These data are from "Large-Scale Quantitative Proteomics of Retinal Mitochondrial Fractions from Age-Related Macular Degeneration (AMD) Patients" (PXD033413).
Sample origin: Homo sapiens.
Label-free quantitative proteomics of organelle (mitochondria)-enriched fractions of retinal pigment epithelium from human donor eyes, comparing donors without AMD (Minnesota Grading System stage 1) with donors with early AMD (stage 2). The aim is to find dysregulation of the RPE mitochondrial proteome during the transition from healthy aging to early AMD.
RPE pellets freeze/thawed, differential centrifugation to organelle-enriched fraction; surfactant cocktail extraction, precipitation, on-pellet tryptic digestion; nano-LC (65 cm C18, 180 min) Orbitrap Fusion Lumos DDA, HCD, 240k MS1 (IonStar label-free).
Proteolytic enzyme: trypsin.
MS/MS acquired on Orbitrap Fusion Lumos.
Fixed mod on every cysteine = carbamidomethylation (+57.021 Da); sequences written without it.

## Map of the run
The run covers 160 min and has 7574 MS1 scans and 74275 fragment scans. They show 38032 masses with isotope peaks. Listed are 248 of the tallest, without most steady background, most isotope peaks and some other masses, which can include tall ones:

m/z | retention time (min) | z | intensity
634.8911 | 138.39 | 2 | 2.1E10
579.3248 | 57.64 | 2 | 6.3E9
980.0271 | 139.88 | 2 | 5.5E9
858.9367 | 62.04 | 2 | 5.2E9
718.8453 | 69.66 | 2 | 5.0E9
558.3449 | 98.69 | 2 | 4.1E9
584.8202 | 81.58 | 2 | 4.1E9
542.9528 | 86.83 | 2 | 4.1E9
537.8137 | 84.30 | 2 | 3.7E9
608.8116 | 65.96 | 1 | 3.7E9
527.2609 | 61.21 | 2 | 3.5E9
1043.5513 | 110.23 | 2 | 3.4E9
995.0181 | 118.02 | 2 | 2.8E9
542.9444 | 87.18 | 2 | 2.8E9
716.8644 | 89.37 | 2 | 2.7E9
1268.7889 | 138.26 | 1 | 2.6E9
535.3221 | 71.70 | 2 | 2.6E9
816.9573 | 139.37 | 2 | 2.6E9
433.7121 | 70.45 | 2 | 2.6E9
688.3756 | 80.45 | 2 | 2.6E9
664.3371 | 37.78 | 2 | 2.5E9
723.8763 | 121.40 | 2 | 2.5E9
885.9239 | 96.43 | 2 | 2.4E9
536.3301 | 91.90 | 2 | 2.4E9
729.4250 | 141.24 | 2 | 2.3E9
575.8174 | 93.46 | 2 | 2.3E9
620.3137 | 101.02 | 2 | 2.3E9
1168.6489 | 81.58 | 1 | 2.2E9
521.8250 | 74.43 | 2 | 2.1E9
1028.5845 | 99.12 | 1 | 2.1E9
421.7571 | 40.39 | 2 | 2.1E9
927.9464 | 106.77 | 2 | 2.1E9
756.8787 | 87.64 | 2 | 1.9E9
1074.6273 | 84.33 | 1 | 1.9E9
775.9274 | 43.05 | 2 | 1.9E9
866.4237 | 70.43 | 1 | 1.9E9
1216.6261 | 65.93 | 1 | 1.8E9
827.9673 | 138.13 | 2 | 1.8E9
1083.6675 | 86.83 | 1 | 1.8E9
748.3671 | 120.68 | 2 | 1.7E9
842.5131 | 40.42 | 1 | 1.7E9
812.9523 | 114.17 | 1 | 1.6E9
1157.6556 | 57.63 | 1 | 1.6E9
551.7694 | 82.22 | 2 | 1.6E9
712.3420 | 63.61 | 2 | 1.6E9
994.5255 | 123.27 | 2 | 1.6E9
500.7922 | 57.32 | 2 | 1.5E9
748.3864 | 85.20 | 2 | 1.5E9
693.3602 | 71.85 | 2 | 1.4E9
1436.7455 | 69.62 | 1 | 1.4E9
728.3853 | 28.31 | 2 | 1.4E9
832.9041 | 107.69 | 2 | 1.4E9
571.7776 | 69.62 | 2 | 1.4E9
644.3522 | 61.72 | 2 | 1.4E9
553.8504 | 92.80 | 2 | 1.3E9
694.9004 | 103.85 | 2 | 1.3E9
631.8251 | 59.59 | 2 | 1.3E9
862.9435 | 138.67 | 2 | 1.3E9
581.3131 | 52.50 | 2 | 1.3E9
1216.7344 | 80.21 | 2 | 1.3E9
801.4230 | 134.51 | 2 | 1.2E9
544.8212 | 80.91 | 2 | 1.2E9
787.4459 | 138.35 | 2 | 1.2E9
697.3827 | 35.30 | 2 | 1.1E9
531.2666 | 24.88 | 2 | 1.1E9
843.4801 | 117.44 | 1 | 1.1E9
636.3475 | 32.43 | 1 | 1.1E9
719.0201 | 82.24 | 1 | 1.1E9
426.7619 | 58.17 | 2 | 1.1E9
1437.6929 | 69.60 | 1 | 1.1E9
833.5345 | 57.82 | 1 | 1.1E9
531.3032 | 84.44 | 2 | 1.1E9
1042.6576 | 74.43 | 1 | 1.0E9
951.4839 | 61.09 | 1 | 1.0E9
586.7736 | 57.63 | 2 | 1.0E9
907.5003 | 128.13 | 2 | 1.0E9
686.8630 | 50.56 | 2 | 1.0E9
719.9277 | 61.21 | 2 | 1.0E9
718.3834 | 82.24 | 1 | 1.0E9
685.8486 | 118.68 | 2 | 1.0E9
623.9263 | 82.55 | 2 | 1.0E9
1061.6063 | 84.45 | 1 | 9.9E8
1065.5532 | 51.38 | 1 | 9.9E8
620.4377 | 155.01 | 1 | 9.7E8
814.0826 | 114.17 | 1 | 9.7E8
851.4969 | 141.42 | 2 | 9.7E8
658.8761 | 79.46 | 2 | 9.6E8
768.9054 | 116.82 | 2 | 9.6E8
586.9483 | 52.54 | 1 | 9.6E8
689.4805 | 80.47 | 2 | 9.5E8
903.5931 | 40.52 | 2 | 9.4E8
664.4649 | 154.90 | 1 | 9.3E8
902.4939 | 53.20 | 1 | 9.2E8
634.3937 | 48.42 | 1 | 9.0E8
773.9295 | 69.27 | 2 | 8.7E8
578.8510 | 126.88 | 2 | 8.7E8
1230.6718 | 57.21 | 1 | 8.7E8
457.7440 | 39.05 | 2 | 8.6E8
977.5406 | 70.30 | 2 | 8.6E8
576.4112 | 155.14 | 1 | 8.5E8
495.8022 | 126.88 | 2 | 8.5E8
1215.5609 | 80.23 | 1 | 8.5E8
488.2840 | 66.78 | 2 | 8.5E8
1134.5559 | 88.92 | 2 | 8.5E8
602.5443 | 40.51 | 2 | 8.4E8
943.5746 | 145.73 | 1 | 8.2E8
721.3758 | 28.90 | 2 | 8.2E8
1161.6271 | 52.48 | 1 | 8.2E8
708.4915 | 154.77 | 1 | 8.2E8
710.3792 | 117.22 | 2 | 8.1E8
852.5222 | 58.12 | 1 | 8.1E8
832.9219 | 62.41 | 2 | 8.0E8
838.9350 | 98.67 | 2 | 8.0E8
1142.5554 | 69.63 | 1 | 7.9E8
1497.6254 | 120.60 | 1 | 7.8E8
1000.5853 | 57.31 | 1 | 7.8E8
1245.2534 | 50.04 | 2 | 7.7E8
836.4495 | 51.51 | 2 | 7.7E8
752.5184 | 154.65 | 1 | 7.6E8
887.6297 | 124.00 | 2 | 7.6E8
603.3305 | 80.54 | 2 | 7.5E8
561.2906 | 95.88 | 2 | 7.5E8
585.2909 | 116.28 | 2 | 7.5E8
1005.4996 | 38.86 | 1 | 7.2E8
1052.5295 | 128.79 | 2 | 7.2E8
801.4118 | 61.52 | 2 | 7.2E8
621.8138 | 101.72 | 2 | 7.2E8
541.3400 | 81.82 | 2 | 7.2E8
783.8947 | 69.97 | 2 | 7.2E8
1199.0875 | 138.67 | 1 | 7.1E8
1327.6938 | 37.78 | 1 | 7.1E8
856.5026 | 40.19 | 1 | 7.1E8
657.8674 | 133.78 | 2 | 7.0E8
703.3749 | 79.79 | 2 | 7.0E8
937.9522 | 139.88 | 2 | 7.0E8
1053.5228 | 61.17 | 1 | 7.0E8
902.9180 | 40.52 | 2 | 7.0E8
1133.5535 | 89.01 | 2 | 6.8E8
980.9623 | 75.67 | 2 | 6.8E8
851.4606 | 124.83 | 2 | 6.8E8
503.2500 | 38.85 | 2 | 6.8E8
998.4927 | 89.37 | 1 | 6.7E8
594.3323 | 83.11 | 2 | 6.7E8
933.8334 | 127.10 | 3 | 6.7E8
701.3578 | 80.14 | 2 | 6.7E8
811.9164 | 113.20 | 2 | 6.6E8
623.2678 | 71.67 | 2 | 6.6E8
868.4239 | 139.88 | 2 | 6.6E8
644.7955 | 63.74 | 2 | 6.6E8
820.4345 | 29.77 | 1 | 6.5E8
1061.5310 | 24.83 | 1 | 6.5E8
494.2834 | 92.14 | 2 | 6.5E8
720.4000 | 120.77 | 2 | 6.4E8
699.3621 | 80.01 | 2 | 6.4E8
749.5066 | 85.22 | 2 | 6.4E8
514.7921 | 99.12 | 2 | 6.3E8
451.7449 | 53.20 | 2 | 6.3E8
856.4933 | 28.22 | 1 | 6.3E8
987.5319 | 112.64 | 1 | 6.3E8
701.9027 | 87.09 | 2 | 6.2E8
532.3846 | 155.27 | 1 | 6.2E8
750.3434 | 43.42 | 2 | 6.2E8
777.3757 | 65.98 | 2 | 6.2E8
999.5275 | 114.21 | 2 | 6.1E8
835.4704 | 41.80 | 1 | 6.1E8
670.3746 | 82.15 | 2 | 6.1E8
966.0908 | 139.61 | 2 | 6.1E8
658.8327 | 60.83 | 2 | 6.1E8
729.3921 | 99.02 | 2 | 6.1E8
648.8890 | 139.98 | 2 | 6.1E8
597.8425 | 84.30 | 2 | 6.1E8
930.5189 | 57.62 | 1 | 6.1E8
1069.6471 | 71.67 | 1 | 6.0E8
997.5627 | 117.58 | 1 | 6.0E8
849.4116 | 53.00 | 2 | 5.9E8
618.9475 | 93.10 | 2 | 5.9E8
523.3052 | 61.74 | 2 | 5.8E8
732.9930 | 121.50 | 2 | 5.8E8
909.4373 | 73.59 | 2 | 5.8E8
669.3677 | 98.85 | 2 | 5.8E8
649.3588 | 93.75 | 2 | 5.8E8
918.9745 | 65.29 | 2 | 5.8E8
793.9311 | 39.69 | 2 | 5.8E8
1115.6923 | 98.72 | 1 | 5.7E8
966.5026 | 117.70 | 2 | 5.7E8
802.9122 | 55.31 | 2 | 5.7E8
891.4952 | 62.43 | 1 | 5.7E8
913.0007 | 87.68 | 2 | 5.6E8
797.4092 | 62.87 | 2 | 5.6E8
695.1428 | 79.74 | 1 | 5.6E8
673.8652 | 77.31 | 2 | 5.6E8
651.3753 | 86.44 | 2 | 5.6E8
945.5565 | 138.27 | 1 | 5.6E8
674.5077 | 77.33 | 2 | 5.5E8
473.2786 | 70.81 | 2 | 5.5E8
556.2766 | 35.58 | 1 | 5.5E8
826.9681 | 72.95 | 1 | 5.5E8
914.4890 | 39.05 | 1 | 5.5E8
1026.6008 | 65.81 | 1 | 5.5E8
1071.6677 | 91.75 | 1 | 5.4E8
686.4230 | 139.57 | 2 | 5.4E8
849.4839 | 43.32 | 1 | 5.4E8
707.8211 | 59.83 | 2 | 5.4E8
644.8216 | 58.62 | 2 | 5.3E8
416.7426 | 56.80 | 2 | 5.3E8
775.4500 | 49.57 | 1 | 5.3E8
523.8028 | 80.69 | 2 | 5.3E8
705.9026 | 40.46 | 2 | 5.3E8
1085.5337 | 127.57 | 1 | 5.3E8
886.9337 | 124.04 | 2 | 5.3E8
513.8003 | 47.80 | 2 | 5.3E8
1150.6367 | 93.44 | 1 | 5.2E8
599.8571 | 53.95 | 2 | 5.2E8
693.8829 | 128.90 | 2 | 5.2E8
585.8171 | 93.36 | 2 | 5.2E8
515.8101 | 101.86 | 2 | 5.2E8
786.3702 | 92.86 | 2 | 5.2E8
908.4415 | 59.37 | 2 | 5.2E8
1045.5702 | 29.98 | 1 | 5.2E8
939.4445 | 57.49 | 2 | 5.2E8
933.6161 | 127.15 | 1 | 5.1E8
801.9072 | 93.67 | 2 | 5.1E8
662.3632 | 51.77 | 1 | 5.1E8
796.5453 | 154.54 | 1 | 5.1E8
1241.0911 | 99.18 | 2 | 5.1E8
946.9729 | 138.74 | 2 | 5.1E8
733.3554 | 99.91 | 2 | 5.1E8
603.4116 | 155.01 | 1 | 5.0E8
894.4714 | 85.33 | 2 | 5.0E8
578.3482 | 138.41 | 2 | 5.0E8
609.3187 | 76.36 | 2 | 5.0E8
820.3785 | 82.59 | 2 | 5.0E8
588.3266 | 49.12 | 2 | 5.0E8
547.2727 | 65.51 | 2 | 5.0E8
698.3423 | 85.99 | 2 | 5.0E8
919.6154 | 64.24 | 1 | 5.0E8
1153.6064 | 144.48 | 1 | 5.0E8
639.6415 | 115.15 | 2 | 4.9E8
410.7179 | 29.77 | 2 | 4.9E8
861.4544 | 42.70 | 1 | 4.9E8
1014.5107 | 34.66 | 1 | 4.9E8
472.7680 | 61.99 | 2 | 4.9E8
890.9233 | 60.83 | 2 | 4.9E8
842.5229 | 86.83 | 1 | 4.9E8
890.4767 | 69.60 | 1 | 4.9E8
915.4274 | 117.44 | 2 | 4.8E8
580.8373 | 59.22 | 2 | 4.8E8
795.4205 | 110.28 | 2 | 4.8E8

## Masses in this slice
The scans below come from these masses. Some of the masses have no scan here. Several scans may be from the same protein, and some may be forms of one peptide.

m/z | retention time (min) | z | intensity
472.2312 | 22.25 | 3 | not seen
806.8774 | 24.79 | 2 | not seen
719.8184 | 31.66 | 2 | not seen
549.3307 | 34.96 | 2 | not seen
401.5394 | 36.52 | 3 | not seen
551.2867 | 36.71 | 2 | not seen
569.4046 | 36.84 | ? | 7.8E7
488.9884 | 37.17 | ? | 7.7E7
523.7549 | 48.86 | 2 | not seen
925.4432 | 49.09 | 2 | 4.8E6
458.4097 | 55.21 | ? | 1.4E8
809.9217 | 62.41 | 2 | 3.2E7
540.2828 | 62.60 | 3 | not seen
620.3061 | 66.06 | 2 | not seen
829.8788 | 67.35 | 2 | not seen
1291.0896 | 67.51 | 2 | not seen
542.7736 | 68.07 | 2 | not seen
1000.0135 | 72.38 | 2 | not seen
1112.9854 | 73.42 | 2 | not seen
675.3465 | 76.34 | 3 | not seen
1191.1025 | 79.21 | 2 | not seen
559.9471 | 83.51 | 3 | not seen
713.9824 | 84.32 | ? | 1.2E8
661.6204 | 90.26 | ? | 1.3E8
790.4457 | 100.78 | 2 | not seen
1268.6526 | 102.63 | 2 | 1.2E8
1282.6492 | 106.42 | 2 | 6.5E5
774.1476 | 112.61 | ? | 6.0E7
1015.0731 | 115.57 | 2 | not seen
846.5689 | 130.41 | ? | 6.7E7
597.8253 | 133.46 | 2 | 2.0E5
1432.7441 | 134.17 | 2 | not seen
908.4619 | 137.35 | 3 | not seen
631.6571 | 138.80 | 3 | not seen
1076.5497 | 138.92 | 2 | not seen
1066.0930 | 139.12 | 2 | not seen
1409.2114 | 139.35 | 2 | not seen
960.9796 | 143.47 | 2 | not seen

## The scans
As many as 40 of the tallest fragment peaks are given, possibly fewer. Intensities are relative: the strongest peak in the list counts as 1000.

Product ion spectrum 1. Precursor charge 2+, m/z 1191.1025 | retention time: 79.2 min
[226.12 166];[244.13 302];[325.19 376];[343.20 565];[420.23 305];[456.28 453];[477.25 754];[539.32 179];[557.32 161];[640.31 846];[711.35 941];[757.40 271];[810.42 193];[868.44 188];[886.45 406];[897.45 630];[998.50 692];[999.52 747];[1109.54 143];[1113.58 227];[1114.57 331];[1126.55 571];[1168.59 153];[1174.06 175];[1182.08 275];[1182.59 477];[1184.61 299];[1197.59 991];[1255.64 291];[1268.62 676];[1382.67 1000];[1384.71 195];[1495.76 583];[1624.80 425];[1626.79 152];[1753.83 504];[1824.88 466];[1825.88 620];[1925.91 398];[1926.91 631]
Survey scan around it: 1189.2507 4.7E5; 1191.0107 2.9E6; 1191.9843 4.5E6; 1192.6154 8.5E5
Best candidate: DKVLTAEELNAAQTSVAYGCIK (firm, 99%)
Protein: Arginine--tRNA ligase, cytoplasmic (RARS1, P54136)
Ions assigned:
ion	m/z
b2-H2O	226.12
b2	244.13
b3-H2O	325.19
b3	343.20
y3	420.23
b4	456.28
y4	477.25
b5-H2O	539.32
b5	557.32
y5	640.31
y6	711.35
b7	757.40
y7	810.42
b8-H2O	868.44
b8	886.45
y8	897.45
y9	998.50
y10-NH3	1109.54
b10	1113.58
y10	1126.55
prec-H2O^2	1182.08
prec-NH3^2	1182.59
b11	1184.61
y11	1197.59
b12	1255.64
y12	1268.62
y13	1382.67
y14	1495.76
y15	1624.80
y16	1753.83
y17	1824.88
y17 13C	1825.88
y18	1925.91
y18 13C	1926.91

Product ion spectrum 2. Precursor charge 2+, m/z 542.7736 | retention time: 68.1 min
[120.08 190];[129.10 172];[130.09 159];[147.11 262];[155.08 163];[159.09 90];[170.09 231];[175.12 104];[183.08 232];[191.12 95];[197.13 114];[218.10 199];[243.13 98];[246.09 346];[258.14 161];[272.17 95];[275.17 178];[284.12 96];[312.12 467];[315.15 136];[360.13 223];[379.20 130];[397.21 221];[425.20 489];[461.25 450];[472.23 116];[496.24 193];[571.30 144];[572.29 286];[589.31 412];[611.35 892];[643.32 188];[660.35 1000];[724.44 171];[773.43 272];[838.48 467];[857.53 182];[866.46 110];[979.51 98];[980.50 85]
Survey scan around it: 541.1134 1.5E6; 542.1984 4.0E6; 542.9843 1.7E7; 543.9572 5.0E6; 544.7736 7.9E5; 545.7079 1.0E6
Best candidate: [Gln->pyro-Glu]-QAELAQWQK (firm, 99%)
Protein: Cytochrome c oxidase assembly factor 3 homolog, mitochondrial (COA3, Q9Y2R0)
Ions assigned:
ion	m/z
y1-H2O	129.10
y1-NH3	130.09
y1	147.11
a2	155.08
imm(W)	159.09
b2	183.08
int. EL	243.13
y2-NH3	258.14
y2	275.17
a3	284.12
b3	312.12
int. QW	315.15
a4	397.21
b4	425.20
y3	461.25
b5	496.24
y4-H2O	571.30
y4-NH3	572.29
y4	589.31
y5-NH3	643.32
y5	660.35
y6	773.43

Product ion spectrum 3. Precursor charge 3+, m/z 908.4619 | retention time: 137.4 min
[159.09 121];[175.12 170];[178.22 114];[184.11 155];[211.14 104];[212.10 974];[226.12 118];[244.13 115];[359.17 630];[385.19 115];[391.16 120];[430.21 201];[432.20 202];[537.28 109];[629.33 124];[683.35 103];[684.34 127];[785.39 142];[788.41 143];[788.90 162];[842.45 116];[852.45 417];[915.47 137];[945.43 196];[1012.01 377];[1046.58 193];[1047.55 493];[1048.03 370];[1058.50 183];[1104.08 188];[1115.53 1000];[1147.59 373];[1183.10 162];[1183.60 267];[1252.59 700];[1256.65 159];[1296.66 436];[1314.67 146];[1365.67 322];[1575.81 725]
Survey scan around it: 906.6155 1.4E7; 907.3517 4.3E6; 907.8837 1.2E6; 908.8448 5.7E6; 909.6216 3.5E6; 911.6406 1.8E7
Best candidate: PNFASLAGFDKPILHGLCTFGFSAR (firm, 99%)
Protein: Peroxisomal multifunctional enzyme type 2 (HSD17B4, P51659)
Ions assigned:
ion	m/z
y1	175.12
a2	184.11
int. PI	211.14
b2	212.10
int. DK	244.13
b3	359.17
int. AGFD	391.16
b4	430.21
y5	537.28
y12^2	683.35
y6	684.34
y7	785.39
y14^2	788.41
y14^2 13C	788.90
y15^2	852.45
y8	945.43
y18^2	1012.01
y9	1058.50
y20^2	1104.08
y10	1115.53
y21^2	1147.59
y22^2	1183.10
y22^2 13C	1183.60
y11	1252.59
y23^2	1256.65
y12	1365.67
y14	1575.81

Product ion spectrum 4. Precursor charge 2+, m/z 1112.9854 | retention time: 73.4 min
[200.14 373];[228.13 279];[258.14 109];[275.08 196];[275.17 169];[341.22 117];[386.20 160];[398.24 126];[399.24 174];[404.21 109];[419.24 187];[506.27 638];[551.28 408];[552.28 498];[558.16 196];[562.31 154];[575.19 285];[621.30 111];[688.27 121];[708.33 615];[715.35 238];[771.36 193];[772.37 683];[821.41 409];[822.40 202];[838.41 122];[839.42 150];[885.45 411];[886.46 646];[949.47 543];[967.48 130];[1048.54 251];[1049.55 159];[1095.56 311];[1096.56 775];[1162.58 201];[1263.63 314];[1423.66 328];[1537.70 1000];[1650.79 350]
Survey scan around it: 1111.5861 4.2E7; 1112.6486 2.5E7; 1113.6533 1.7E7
Best candidate: DLQGAM[Oxidation]DDLDADMKEAESVR (tentative, 60%)
Protein: Utrophin (UTRN, P46939), if the peptide is right
Ions assigned:
ion	m/z
y8	949.47

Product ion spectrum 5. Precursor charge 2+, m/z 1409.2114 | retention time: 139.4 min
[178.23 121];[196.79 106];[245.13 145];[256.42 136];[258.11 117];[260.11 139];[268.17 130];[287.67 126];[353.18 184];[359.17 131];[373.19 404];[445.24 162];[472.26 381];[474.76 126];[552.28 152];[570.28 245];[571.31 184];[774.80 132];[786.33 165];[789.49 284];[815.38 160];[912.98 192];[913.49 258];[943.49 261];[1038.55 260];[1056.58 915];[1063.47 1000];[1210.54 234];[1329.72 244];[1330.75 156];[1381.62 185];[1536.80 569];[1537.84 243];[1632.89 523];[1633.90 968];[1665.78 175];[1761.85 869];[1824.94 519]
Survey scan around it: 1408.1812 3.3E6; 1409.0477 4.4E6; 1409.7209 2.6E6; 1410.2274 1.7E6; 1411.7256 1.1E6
Best candidate: IMQVVDEKLPGLLGNFPGPFEEEMK (good, 90%)
Protein: Acid ceramidase (ASAH1, Q13510)
Ions assigned:
ion	m/z
b2	245.13
int. MQ	260.11
int. LPG	268.17
int. MQV	359.17
b3	373.19
b4	472.26
b7	815.38
b8	943.49
b9-H2O	1038.55
b9	1056.58
y9	1063.47
y10	1210.54
y12	1381.62
y16	1761.85

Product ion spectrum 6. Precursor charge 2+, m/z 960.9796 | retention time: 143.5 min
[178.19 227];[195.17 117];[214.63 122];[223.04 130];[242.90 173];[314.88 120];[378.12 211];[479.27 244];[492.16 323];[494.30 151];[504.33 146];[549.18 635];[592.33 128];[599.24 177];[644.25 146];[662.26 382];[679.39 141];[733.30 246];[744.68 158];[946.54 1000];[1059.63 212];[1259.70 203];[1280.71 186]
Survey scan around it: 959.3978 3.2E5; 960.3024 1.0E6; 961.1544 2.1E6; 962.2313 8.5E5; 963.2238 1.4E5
Best candidate: [Formyl]-SMMGGGLAEIPGLSINFAK (good, 90%)
Protein: Peroxisomal multifunctional enzyme type 2 (HSD17B4, P51659)
Ions assigned:
ion	m/z
b3	378.12
y4	479.27
b5	492.16
b6	549.18
b7-H2O	644.25
b7	662.26
y6	679.39
b8	733.30
y9	946.54
y10	1059.63
y12	1259.70

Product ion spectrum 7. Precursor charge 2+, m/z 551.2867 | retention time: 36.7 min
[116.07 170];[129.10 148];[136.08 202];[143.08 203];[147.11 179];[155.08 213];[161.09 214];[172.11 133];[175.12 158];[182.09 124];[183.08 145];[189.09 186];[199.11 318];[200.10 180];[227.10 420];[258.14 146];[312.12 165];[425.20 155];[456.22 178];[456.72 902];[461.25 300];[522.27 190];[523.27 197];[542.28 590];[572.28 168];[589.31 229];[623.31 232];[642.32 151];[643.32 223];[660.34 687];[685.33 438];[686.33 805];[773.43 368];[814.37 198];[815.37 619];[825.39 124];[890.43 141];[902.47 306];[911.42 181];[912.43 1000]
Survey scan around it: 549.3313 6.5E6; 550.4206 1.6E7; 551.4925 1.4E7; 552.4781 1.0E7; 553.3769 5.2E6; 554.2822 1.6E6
Against scan 2, the neutral mass is about 17.03 Da heavier. The peaks in common include scan 2's y1, y3, y4, y5 and y6. Shifted by that mass: that scan's b2 to 200.10.
Best candidate: QAELAQWQK (firm, 99%)
Protein: Cytochrome c oxidase assembly factor 3 homolog, mitochondrial (COA3, Q9Y2R0)
Ions assigned:
ion	m/z
y1-H2O	129.10
y1	147.11
a2	172.11
b2-H2O	182.09
b2-NH3	183.08
b2	200.10
y2-NH3	258.14
b3-NH3	312.12
b4-NH3	425.20
y3	461.25
prec-H2O^2	542.28
y4-NH3	572.28
y4	589.31
b6-H2O	623.31
y5-NH3	643.32
y5	660.34
y6	773.43
y7	902.47

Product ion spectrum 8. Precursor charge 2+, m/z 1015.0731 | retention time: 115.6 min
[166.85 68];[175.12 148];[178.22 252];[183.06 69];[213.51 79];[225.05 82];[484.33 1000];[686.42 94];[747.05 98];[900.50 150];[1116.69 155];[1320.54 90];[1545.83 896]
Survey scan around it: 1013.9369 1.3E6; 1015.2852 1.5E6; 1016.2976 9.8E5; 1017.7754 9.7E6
Best candidate: ARETVENLPPLPLDPVLR (tentative, 60%)
Protein: Solute carrier family 38 member 10 (SLC38A10, Q9HBR0), if the peptide is right
Ions assigned:
ion	m/z
y1	175.12
y4	484.33
y10	1116.69
b14	1545.83

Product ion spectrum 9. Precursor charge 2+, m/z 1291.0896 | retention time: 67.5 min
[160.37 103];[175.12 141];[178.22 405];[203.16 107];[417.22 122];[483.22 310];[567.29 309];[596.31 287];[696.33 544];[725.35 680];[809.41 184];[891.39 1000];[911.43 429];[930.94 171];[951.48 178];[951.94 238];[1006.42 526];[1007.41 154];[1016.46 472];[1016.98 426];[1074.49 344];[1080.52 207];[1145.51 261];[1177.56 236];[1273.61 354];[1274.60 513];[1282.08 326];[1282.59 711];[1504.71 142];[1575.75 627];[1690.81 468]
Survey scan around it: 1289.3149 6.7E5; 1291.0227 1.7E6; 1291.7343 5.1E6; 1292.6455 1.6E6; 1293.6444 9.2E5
Best candidate: IAYSDEVRNELLGDDGNSSENQR (good, 90%)
Protein: Vesicle transport through interaction with t-SNAREs homolog 1A (VTI1A, Q96AJ9)
Ions assigned:
ion	m/z
y1	175.12
y3	417.22
y8	891.39
y17^2	951.94
y9	1006.42
y18^2	1016.46
b10	1177.56
b11-NH3	1273.61
b11-NH3 13C	1274.60
prec-H2O^2	1282.08
prec-NH3^2	1282.59
b14	1575.75
b15	1690.81

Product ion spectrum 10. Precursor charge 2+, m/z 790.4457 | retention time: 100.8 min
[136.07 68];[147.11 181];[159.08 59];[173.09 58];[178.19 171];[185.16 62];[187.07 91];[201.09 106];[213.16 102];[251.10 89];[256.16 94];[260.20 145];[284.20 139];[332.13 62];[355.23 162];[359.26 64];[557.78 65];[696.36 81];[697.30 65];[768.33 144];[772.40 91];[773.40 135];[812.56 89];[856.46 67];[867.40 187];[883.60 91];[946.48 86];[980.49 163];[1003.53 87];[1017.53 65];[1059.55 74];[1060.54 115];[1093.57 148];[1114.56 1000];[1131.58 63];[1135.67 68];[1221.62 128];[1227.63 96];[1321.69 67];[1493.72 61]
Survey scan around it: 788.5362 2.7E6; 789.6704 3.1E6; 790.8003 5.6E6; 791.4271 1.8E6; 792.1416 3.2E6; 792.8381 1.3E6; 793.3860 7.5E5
Best candidate: AEMLDHAVLLQVIK (firm, 99%)
Protein: Solute carrier family 38 member 10 (SLC38A10, Q9HBR0)
Ions assigned:
ion	m/z
y1	147.11
a2	173.09
b2	201.09
y2	260.20
int. AVL	284.20
b3	332.13
int. LLQ	355.23
y3	359.26
b6	697.30
b7	768.33
y7	812.56
b8	867.40
y8	883.60
b9	980.49
b10	1093.57
y10	1135.67
b11	1221.62

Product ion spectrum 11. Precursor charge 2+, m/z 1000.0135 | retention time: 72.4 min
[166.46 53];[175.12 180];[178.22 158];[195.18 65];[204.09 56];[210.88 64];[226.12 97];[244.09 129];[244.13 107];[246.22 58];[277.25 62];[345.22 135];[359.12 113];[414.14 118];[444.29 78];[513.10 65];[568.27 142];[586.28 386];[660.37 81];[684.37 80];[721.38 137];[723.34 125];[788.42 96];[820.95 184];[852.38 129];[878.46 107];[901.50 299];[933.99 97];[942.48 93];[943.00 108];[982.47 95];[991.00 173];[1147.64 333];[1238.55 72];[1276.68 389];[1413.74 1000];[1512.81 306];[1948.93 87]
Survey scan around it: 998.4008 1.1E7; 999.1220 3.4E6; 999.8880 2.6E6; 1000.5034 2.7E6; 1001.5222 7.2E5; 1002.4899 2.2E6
Best candidate: DQDKVHEFVLQSELGVR (firm, 99%)
Protein: Leucine--tRNA ligase, mitochondrial (LARS2, Q15031)
Ions assigned:
ion	m/z
y1	175.12
b2	244.09
int. DK	244.13
b3	359.12
y4	444.29
b5-H2O	568.27
b5	586.28
y6	660.37
b6	723.34
y7	788.42
y14^2	820.95
b7	852.38
y15^2	878.46
y8	901.50
y16-NH3^2	933.99
y16^2	942.48
prec-H2O^2	991.00
y10	1147.64
y11	1276.68
y12	1413.74
y13	1512.81

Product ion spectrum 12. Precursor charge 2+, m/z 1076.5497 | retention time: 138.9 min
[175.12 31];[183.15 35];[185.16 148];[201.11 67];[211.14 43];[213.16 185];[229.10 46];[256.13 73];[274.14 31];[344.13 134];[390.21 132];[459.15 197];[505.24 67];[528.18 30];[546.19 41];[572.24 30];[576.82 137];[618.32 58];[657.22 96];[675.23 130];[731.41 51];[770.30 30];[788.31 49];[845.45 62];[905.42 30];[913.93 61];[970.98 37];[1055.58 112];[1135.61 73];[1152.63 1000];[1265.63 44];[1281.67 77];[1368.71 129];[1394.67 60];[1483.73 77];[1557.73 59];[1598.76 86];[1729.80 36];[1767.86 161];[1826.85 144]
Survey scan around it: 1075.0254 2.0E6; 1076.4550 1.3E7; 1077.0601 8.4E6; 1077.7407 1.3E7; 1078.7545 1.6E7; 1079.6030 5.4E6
Best candidate: LVLPMDDSEPPLNLLDNTR (firm, 99%)
Protein: Sodium/hydrogen exchanger 6 (SLC9A6, Q92581)
Ions assigned:
ion	m/z
y1	175.12
int. LP-CO	183.15
a2	185.16
int. PM-CO	201.11
int. LP	211.14
b2	213.16
int. PM	229.10
int. PMD	344.13
y3	390.21
int. PMDD	459.15
y4	505.24
int. PMDDS	546.19
y10^2	576.82
y5	618.32
int. PMDDSE	675.23
y6	731.41
y7	845.45
y16-NH3^2	905.42
y16^2	913.93
y9	1055.58
y10-NH3	1135.61
y10	1152.63
y11	1281.67
y12	1368.71
y13	1483.73
y14	1598.76
y15	1729.80
y16	1826.85

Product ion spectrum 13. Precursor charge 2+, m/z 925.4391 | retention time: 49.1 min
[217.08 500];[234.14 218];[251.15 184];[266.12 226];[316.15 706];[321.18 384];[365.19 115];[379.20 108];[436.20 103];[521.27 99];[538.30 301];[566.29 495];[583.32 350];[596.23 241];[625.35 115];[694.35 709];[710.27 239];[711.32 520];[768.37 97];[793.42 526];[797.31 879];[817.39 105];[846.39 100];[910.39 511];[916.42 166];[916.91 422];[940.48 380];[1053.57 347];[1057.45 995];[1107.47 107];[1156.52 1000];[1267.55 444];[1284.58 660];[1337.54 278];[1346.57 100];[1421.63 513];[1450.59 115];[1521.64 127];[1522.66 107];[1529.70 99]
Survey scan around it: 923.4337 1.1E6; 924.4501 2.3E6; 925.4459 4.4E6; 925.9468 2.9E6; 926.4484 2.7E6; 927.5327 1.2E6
Best candidate: SEVLHQVFISNCDSSK (firm, 99%)
Protein: N-acetylgalactosaminyltransferase 7 (GALNT7, Q86SF2)
Ions assigned:
ion	m/z
b2	217.08
y2	234.14
int. LH	251.15
int. HQ	266.12
b3	316.15
y3	321.18
int. HQV	365.19
int. LHQ	379.20
y4	436.20
a5	538.30
b5	566.29
y5	596.23
b6	694.35
y6	710.27
y12^2	711.32
b7	793.42
y7	797.31
y8	910.39
prec-NH3^2	916.91
b8	940.48
b9	1053.57
y9	1057.45
y10	1156.52
y11-NH3	1267.55
y11	1284.58
y12	1421.63
b13	1529.70

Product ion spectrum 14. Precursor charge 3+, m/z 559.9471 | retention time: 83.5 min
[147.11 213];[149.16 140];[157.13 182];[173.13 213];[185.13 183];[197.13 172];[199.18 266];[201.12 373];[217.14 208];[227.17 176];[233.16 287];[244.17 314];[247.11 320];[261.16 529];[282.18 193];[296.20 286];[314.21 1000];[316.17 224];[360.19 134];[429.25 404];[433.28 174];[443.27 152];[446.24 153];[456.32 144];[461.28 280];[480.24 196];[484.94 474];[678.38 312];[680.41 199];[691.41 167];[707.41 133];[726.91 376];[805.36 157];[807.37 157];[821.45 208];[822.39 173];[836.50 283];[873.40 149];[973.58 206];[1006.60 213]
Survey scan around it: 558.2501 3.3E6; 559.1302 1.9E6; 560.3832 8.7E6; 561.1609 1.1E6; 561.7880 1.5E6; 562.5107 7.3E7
Best candidate: PVYPGQTLQTEMWK (tentative, 50%)
Protein: Peroxisomal multifunctional enzyme type 2 (HSD17B4, P51659), if the peptide is right
Ions assigned:
ion	m/z
y1	147.11
b2	197.13
y2-NH3	316.17
b3	360.19
y6-NH3	805.36
y6	822.39

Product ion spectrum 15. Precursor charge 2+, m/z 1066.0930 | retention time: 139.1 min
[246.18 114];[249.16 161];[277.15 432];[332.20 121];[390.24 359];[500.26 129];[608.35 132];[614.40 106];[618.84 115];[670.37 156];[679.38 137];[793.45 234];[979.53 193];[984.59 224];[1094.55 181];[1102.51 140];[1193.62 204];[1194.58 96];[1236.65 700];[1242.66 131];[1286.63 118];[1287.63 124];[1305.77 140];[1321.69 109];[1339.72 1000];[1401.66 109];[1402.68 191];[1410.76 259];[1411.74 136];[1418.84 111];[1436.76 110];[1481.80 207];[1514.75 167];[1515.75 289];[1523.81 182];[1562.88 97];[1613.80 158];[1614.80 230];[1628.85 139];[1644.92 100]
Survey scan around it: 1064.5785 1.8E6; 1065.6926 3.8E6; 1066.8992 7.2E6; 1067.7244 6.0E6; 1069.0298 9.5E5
Best candidate: LYILFAAPPEKDILWDVK (good, 90%)
Protein: Leucine--tRNA ligase, mitochondrial (LARS2, Q15031)
Ions assigned:
ion	m/z
y2	246.18
a2	249.16
b2	277.15
int. LFA	332.20
b3	390.24
y11^2	670.37
y10	1242.66
y11-H2O	1321.69
y11	1339.72
y12	1410.76
y13	1481.80
y14	1628.85

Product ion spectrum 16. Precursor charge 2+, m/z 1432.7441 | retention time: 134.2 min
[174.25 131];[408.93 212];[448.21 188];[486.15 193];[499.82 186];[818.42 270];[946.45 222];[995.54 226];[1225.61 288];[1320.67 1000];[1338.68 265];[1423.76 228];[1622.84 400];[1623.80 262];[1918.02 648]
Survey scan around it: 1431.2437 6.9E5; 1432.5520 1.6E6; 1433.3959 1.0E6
Best candidate: ASAFALQEQPVVNAVIDDTTKEVVYR selected as M+1 (good, 90%)
Protein: Dihydrolipoyllysine-residue succinyltransferase component of 2-oxoglutarate dehydrogenase complex, mitochondrial (DLST, P36957)
Ions assigned:
ion	m/z
b5	448.21
b8	818.42
b9	946.45
y8	995.54
y10	1225.61
y11-H2O	1320.67
y11	1338.68
prec-NH3^2	1423.76
y14	1622.84
y17	1918.02

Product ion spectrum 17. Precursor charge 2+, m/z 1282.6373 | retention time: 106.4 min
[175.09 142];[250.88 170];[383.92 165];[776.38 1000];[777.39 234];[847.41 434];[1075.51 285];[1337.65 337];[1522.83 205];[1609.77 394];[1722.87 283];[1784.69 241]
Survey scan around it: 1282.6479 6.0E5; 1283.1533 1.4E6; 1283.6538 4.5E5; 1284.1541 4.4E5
Best candidate: VQETGDIVISNAYVDLAPTSGTS[Formyl]AK (speculative, 15%); or VQETGDIVISNAYVDLAPTS[Formyl]GTSAK (speculative, 15%); or VQETGDIVISNAYVDLAPT[Formyl]SGTSAK (speculative, 5%); or VQETGDIVISNAYVDLAPTSGT[Formyl]SAK (speculative, 5%)
The fragments leave the site open.
Protein: Peroxisomal multifunctional enzyme type 2 (HSD17B4, P51659), if the peptide is right
Ions assigned for the leading candidate:
ion	m/z
y8	776.38
y9	847.41
y11	1075.51
y13	1337.65
y16	1609.77
y17	1722.87

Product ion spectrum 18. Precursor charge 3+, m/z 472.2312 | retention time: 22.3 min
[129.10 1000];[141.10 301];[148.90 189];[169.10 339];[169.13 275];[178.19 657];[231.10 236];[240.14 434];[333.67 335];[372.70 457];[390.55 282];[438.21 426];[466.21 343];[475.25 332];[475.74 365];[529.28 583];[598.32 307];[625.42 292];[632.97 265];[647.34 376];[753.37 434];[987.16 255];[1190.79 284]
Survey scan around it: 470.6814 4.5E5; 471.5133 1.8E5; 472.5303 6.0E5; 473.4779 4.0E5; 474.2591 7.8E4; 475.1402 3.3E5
Best candidate: GGDHVPVSHEQPR (good, 90%)
Protein: Solute carrier family 38 member 10 (SLC38A10, Q9HBR0)
Ions assigned:
ion	m/z
y5^2	333.67
a5	438.21
b5	466.21
y8^2	475.25
y4	529.28
y6	753.37

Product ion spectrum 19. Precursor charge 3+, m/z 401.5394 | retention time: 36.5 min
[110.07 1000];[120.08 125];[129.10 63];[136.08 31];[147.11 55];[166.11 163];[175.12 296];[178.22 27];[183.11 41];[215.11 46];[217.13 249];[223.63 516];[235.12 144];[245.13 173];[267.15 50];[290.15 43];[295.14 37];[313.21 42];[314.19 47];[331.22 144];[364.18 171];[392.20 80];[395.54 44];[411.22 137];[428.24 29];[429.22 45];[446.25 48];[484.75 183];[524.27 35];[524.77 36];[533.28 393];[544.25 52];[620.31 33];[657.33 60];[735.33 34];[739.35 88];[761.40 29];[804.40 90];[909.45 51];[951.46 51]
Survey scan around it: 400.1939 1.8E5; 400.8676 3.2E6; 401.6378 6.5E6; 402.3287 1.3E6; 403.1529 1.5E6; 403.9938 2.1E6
Best candidate: HPFFLDDRR (firm, 99%)
Protein: Acid ceramidase (ASAH1, Q13510)
Ions assigned:
ion	m/z
imm(H)	110.07
imm(F)	120.08
y2^2	166.11
y1	175.12
y3-NH3^2	215.11
int. PF-CO	217.13
y3^2	223.63
b2	235.12
int. PF	245.13
int. FF-CO	267.15
int. FF	295.14
y2-H2O	313.21
y2-NH3	314.19
y2	331.22
b3-H2O	364.18
int. PFF	392.20
prec-H2O^3	395.54
y6^2	411.22
y3-H2O	428.24
y3-NH3	429.22
y3	446.25
y7^2	484.75
y8-H2O^2	524.27
y8-H2O^2 13C	524.77
y8^2	533.28
y4-NH3	544.25
int. PFFLD	620.31
y5-NH3	657.33
int. PFFLDD	735.33
b6-H2O	739.35
y6-NH3	804.40
y7-NH3	951.46

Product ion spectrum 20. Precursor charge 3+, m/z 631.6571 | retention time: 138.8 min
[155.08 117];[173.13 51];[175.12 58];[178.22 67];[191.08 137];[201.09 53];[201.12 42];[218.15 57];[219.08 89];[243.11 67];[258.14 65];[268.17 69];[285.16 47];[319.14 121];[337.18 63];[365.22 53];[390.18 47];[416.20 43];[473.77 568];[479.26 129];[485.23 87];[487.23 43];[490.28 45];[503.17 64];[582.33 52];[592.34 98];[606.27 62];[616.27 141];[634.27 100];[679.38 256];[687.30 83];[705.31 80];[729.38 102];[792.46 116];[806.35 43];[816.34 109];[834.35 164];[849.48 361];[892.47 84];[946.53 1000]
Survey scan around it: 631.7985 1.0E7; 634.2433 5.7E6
Compared with scan 6, this peptide measures about 28.00 Da lighter. Shared peaks include scan 6's y4, y6 and y9. Moved by the same mass: scan 6's b7 to 634.27, b8 to 705.31.
Best candidate: SMMGGGLAEIPGLSINFAK (firm, 99%)
Protein: Peroxisomal multifunctional enzyme type 2 (HSD17B4, P51659)
Ions assigned:
ion	m/z
int. PG	155.08
a2	191.08
int. AE	201.09
y2-NH3	201.12
y2	218.15
b2	219.08
int. GLS	258.14
int. IPG	268.17
int. GGGL	285.16
y3	365.22
y9^2	473.77
y4	479.26
b6-H2O	503.17
int. PGLSIN	582.33
y5	592.34
a7	606.27
b7	634.27
y6	679.38
b8-H2O	687.30
b8	705.31
y7	792.46
a9	806.35
b9-H2O	816.34
b9	834.35
y8	849.48
y9	946.53

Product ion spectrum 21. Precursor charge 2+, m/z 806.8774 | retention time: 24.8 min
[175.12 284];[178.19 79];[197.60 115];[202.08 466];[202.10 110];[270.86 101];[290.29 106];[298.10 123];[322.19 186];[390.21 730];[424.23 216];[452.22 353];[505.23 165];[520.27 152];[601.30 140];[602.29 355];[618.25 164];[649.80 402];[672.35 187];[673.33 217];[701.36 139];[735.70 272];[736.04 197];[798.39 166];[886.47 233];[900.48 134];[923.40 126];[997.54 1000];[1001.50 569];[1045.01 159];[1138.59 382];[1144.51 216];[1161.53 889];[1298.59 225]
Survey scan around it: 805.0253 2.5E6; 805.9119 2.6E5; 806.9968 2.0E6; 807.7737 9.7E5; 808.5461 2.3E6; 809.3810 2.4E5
Best candidate: SNIHCN[Deamidated]TIAPNAGSR (fair, 80%); or SNIHCNTIAPN[Deamidated]AGSR (speculative, 20%)
The fragments leave the site open.
Protein: Peroxisomal multifunctional enzyme type 2 (HSD17B4, P51659)
Ions assigned for the leading candidate:
ion	m/z
y1	175.12
b2	202.08
int. HC	298.10
y4	390.21
a4	424.23
b4	452.22
y6	601.30
y12^2	649.80
y7	672.35
y9	886.47
b8-H2O	923.40
y10	1001.50
y11-NH3	1144.51
y11	1161.53
y12	1298.59

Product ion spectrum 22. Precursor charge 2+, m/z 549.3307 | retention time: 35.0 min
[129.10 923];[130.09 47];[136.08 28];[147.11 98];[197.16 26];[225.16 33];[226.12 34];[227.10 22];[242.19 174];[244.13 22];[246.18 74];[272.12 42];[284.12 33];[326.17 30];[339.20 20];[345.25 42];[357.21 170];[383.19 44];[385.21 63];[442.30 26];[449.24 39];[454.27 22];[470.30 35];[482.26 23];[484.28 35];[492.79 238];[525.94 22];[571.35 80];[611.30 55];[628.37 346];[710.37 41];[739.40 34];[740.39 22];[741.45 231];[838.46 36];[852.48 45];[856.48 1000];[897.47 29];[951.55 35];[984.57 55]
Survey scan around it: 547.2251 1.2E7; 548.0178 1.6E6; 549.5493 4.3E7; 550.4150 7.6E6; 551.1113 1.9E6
Best candidate: LKDIGPEVVK (firm, 99%)
Protein: Peroxisomal multifunctional enzyme type 2 (HSD17B4, P51659)
Ions assigned:
ion	m/z
y1-H2O	129.10
y1-NH3	130.09
y1	147.11
b2-NH3	225.16
int. PE	227.10
b2	242.19
int. KD	244.13
y2	246.18
int. GPE	284.12
int. PEV	326.17
b3-H2O	339.20
y3	345.25
b3	357.21
int. DIGP	383.19
a4	442.30
b4	470.30
y9-NH3^2	484.28
y9^2	492.79
y5	571.35
y6	628.37
y7	741.45
y8-H2O	838.46
b8	852.48
y8	856.48
b9	951.55
y9	984.57

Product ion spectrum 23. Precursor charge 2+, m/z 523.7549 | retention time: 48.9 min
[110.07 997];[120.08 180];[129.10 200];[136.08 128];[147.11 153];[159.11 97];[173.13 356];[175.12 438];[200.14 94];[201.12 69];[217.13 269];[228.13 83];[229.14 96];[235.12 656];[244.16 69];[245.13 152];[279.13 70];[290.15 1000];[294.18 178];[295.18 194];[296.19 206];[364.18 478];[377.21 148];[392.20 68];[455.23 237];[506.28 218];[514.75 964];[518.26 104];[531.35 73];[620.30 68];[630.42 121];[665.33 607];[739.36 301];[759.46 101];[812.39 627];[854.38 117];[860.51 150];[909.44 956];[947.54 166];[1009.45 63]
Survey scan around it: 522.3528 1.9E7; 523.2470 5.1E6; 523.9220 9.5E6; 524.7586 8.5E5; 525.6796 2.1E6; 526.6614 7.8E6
Against scan 19, this peptide measures about 156.10 Da lighter. Recurring here: that scan's b2 and y1. Shifted by that mass, divided by the ion's charge: scan 19's y3 to 290.15 (y2 here), y8^2 to 455.23 (y7^2 here).
Best candidate: HPFFLDDR (firm, 99%)
Protein: Acid ceramidase (ASAH1, Q13510)
Ions assigned:
ion	m/z
imm(H)	110.07
imm(F)	120.08
y1	175.12
int. PF-CO	217.13
b2	235.12
int. PF	245.13
y2	290.15
b3-H2O	364.18
int. PFF	392.20
y7^2	455.23
prec-H2O^2	514.75
y4	518.26
int. PFFLD	620.30
y5	665.33
b6-H2O	739.36
y6	812.39
b7-H2O	854.38
y7	909.44

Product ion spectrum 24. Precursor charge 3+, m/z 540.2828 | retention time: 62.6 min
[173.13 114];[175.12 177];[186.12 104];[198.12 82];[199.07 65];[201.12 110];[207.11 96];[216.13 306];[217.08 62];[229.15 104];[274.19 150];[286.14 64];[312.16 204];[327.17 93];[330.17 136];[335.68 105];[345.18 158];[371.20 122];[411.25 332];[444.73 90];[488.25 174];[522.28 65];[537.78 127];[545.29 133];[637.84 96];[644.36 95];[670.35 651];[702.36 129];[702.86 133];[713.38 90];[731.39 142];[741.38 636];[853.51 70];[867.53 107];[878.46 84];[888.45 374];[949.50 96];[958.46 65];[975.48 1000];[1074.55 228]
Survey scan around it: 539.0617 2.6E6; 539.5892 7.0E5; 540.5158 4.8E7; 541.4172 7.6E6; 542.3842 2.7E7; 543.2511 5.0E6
Best candidate: SKESLVSFAMQHVR (firm, 99%)
Protein: DnaJ homolog subfamily C member 10 (DNAJC10, Q8IXB1)
Ions assigned:
ion	m/z
int. SL-CO	173.13
y1	175.12
b2-H2O	198.12
int. ES-H2O	199.07
int. SL	201.12
b2	216.13
int. ES	217.08
y2	274.19
int. ESL-H2O	312.16
b3-H2O	327.17
int. ESL	330.17
y5^2	335.68
b3	345.18
y6^2	371.20
y3	411.25
y7^2	444.73
y8^2	488.25
y4-NH3	522.28
y9^2	537.78
b5	545.29
y11^2	637.84
b6	644.36
y5	670.35
y12^2	702.36
y12^2 13C	702.86
b7-H2O	713.38
b7	731.39
y6	741.38
b8	878.46
y7	888.45
b9	949.50
y8-NH3	958.46
y8	975.48
y9	1074.55

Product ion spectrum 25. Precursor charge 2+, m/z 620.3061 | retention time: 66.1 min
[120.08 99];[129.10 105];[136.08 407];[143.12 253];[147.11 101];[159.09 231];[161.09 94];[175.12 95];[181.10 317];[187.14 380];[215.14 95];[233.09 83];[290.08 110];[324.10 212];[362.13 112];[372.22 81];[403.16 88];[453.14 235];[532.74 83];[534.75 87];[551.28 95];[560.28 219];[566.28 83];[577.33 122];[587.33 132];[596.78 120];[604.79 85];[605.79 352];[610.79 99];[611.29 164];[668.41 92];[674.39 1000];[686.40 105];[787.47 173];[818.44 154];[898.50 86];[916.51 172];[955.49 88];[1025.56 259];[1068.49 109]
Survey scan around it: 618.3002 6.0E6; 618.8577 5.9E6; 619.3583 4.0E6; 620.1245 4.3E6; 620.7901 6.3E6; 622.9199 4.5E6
Best candidate: YCELPPYLGK (firm, 99%)
Protein: Lysophospholipase D GDPD1 (GDPD1, Q8N9F7)
Ions assigned:
ion	m/z
y1-H2O	129.10
imm(Y)	136.08
y1	147.11
b2	324.10
int. CEL	403.16
b3	453.14
y5	577.33
y6	674.39
y7	787.47
y8-H2O	898.50
y8	916.51

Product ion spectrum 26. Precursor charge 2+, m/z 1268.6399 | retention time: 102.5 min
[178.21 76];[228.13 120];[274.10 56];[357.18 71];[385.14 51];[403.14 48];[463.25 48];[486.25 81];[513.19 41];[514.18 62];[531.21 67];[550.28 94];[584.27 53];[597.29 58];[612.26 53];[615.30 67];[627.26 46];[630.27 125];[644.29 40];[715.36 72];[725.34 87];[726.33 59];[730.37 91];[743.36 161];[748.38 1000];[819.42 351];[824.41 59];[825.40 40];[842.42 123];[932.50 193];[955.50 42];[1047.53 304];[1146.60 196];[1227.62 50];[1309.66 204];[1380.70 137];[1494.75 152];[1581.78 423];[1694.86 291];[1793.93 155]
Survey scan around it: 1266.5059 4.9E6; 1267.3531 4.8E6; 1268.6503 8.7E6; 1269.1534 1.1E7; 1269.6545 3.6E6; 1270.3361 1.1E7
Best candidate: VQETGDIVISNAYVDLAPTSGTSAK (firm, 99%)
Protein: Peroxisomal multifunctional enzyme type 2 (HSD17B4, P51659)
Ions assigned:
ion	m/z
b2	228.13
int. TGD	274.10
b3	357.18
int. ETGD	403.14
y5	463.25
y6	550.28
b6-H2O	612.26
b6	630.27
a7	715.36
b7-H2O	725.34
b7-NH3	726.33
y8-H2O	730.37
b7	743.36
y8	748.38
y9	819.42
b8-H2O	824.41
b8-NH3	825.40
b8	842.42
y10	932.50
b9	955.50
y11	1047.53
y12	1146.60
b12	1227.62
y13	1309.66
y14	1380.70
y15	1494.75
y16	1581.78
y17	1694.86
y18	1793.93

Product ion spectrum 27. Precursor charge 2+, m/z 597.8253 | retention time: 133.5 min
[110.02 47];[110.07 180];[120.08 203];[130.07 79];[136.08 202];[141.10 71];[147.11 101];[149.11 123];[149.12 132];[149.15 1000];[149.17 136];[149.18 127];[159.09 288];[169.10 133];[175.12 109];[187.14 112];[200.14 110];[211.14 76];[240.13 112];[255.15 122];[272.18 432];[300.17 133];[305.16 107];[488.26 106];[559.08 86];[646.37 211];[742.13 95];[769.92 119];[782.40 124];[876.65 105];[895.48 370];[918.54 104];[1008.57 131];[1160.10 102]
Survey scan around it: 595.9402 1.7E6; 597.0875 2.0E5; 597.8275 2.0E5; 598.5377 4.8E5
Best candidate: WLLFFHFGK (firm, 99%)
Protein: DnaJ homolog subfamily C member 10 (DNAJC10, Q8IXB1)
Ions assigned:
ion	m/z
imm(H)	110.07
imm(F)	120.08
y1	147.11
imm(W)	159.09
a2	272.18
b2	300.17
y4	488.26
y6	782.40
y7	895.48
y8	1008.57

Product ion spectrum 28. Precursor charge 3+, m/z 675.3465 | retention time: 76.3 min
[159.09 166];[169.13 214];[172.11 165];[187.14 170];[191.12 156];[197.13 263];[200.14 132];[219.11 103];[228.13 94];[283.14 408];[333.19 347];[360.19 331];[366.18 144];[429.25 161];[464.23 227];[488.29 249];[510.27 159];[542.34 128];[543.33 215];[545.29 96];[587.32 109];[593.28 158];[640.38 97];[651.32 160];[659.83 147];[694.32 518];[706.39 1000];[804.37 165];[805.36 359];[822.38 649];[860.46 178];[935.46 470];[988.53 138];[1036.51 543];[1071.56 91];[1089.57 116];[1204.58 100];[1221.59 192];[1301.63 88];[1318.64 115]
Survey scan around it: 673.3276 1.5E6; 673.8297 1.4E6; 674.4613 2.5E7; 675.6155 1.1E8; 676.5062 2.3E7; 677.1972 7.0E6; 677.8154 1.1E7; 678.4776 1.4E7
Best candidate: FAKPVYPGQTLQTEMWK (firm, 99%)
Protein: Peroxisomal multifunctional enzyme type 2 (HSD17B4, P51659)
Ions assigned:
ion	m/z
imm(W)	159.09
int. PV-CO	169.13
a2	191.12
int. PV	197.13
int. AK	200.14
b2	219.11
int. PGQ	283.14
y2	333.19
int. PVY	360.19
y3	464.23
int. KPVY	488.29
b5	543.33
b10^2	545.29
y4	593.28
y11-NH3^2	651.32
y11^2	659.83
y5	694.32
b6	706.39
y6-H2O	804.37
y6-NH3	805.36
y6	822.38
b8	860.46
y7	935.46
b9	988.53
y8	1036.51
b10-H2O	1071.56
b10	1089.57
y10	1221.59
y11	1318.64

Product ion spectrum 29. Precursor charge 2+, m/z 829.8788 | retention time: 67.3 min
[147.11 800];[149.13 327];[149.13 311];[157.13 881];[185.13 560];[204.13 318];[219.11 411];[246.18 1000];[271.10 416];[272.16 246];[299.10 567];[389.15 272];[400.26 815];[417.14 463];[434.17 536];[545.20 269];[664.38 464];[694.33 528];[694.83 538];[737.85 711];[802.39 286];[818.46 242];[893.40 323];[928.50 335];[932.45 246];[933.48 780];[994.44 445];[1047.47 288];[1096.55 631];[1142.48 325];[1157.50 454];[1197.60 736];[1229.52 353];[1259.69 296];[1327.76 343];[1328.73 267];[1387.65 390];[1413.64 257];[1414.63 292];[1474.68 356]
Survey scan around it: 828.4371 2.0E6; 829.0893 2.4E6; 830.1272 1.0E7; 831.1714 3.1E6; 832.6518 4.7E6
Best candidate: SD[Dehydrated]GGYTYDTSDLAAIK (speculative, 30%); or S[Dehydrated]DGGYTYDTSDLAAIK (speculative, 10%)
The fragments leave the site open.
Protein: Arginine--tRNA ligase, cytoplasmic (RARS1, P54136), if the peptide is right
Ions assigned for the leading candidate:
ion	m/z
y1	147.11
a4	271.10
b4	299.10
b6-H2O	545.20
y14^2	737.85
y8	818.46
y9	933.48
y10	1096.55
y11	1197.60
y14	1474.68

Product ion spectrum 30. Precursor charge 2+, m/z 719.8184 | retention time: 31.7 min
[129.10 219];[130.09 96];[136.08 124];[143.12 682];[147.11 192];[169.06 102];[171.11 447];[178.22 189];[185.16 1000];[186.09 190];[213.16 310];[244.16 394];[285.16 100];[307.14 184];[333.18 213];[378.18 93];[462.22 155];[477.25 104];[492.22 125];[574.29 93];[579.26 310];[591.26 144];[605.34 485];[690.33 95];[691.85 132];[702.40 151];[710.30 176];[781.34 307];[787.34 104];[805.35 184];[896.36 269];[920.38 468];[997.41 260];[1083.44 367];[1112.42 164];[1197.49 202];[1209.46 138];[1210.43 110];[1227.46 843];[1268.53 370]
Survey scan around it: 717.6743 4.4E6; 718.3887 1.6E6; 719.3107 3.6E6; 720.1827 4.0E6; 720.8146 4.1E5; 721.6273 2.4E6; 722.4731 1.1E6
Best candidate: AVANYDS[Formyl]VEEGEK (good, 90%)
Protein: Peroxisomal multifunctional enzyme type 2 (HSD17B4, P51659)
Ions assigned:
ion	m/z
y1-H2O	129.10
y1-NH3	130.09
imm(Y)	136.08
a2	143.12
y1	147.11
b2	171.11
y3	333.18
y4	462.22
y5	591.26
y6	690.33
y7-H2O	787.34
y7	805.35
y8	920.38
y9	1083.44
y10	1197.49
y11	1268.53

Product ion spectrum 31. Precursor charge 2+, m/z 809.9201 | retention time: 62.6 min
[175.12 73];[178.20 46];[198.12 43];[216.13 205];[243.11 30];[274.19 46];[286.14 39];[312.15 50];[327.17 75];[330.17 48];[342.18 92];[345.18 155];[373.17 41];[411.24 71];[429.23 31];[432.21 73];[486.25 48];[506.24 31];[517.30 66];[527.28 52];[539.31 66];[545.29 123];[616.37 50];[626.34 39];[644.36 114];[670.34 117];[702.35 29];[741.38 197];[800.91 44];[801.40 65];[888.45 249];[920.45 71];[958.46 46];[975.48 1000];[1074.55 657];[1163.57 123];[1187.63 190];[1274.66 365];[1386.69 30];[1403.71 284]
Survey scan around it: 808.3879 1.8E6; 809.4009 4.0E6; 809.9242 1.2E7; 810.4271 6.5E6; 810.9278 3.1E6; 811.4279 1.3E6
The same neutral mass as scan 24, at another charge and at about the same time. The peaks in common include that scan's y2, y3, y5, y6, y7, y8, y9 and y12^2.
Best candidate: SKESLVSFAMQHVR (firm, 99%)
Protein: DnaJ homolog subfamily C member 10 (DNAJC10, Q8IXB1)
Ions assigned:
ion	m/z
y1	175.12
b2-H2O	198.12
b2	216.13
y2	274.19
int. ESL-H2O	312.15
b3-H2O	327.17
int. ESL	330.17
b3	345.18
y3	411.24
int. ESLV	429.23
b4	432.21
a5	517.30
b5-H2O	527.28
y4	539.31
b5	545.29
a6	616.37
b6-H2O	626.34
b6	644.36
y5	670.34
y12^2	702.35
y6	741.38
prec-H2O^2	800.91
prec-NH3^2	801.40
y7	888.45
y8-NH3	958.46
y8	975.48
y9	1074.55
y10	1187.63
y11	1274.66
y12	1403.71
Probably mixed in: VNQIGSVTEAIQACK, charge 2, m/z 809.42; its peaks: b3 342.18, y4 506.24, y8 920.45, y11 1163.57

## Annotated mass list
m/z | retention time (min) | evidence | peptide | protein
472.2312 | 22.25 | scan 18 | GGDHVPVSHEQPR | SLC38A10
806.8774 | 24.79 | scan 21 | SNIHCN[Deamidated]TIAPNAGSR (site uncertain) | HSD17B4
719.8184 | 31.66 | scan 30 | AVANYDS[Formyl]VEEGEK | HSD17B4
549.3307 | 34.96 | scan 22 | LKDIGPEVVK | HSD17B4
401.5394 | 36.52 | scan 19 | HPFFLDDRR | ASAH1
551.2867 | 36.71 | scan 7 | QAELAQWQK | COA3
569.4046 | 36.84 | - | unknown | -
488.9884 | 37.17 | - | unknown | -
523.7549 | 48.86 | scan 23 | HPFFLDDR | ASAH1
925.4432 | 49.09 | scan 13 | SEVLHQVFISNCDSSK | GALNT7
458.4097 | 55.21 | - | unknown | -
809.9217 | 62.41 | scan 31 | SKESLVSFAMQHVR | DNAJC10
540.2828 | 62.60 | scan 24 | SKESLVSFAMQHVR | DNAJC10
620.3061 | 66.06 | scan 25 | YCELPPYLGK | GDPD1
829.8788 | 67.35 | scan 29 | SD[Dehydrated]GGYTYDTSDLAAIK (only a guess) | RARS1, if the peptide is right
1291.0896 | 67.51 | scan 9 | IAYSDEVRNELLGDDGNSSENQR | VTI1A
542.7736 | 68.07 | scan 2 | [Gln->pyro-Glu]-QAELAQWQK | COA3
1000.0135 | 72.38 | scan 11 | DQDKVHEFVLQSELGVR | LARS2
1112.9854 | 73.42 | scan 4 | DLQGAM[Oxidation]DDLDADMKEAESVR (uncertain) | UTRN, if the peptide is right
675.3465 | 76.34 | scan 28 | FAKPVYPGQTLQTEMWK | HSD17B4
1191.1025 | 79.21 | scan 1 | DKVLTAEELNAAQTSVAYGCIK | RARS1
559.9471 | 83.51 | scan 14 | PVYPGQTLQTEMWK (only a guess) | HSD17B4, if the peptide is right
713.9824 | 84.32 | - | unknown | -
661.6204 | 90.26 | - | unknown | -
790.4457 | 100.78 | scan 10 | AEMLDHAVLLQVIK | SLC38A10
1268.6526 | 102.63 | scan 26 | VQETGDIVISNAYVDLAPTSGTSAK | HSD17B4
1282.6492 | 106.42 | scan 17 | VQETGDIVISNAYVDLAPTSGTS[Formyl]AK (only a guess) | HSD17B4, if the peptide is right
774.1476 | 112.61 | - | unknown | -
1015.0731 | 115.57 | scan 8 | ARETVENLPPLPLDPVLR (uncertain) | SLC38A10, if the peptide is right
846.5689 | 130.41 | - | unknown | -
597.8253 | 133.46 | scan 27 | WLLFFHFGK | DNAJC10
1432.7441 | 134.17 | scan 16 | ASAFALQEQPVVNAVIDDTTKEVVYR selected as M+1 | DLST
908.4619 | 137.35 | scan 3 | PNFASLAGFDKPILHGLCTFGFSAR | HSD17B4
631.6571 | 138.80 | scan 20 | SMMGGGLAEIPGLSINFAK | HSD17B4
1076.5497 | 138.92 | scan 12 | LVLPMDDSEPPLNLLDNTR | SLC9A6
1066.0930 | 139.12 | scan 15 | LYILFAAPPEKDILWDVK | LARS2
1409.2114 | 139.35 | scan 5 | IMQVVDEKLPGLLGNFPGPFEEEMK | ASAH1
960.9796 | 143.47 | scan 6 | [Formyl]-SMMGGGLAEIPGLSINFAK | HSD17B4

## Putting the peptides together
- Scans 3, 6, 20, 21, 22, 26, 28 and 30: 7 peptides of Peroxisomal multifunctional enzyme type 2 (HSD17B4, P51659). These scans cover residues 69-81, 185-199, 385-403, 518-542, 563-579, 590-614 and 635-644 of its 736 residues. Scans 14 and 17 may belong here too.
- Scans 5, 19 and 23: 3 peptides of Acid ceramidase (ASAH1, Q13510). These scans cover residues 93-117 and 326-334 of its 395 residues.
- Scans 10 and 18: 2 peptides of Solute carrier family 38 member 10 (SLC38A10, Q9HBR0). These scans cover residues 693-706 and 990-1002 of its 1119 residues. Scan 8 may belong here too.
- Scans 11 and 15: 2 peptides of Leucine--tRNA ligase, mitochondrial (LARS2, Q15031). These scans cover residues 664-681 and 862-878 of its 903 residues.
- Scans 24, 27 and 31: 2 peptides of DnaJ homolog subfamily C member 10 (DNAJC10, Q8IXB1). These scans cover residues 221-234 and 367-375 of its 793 residues.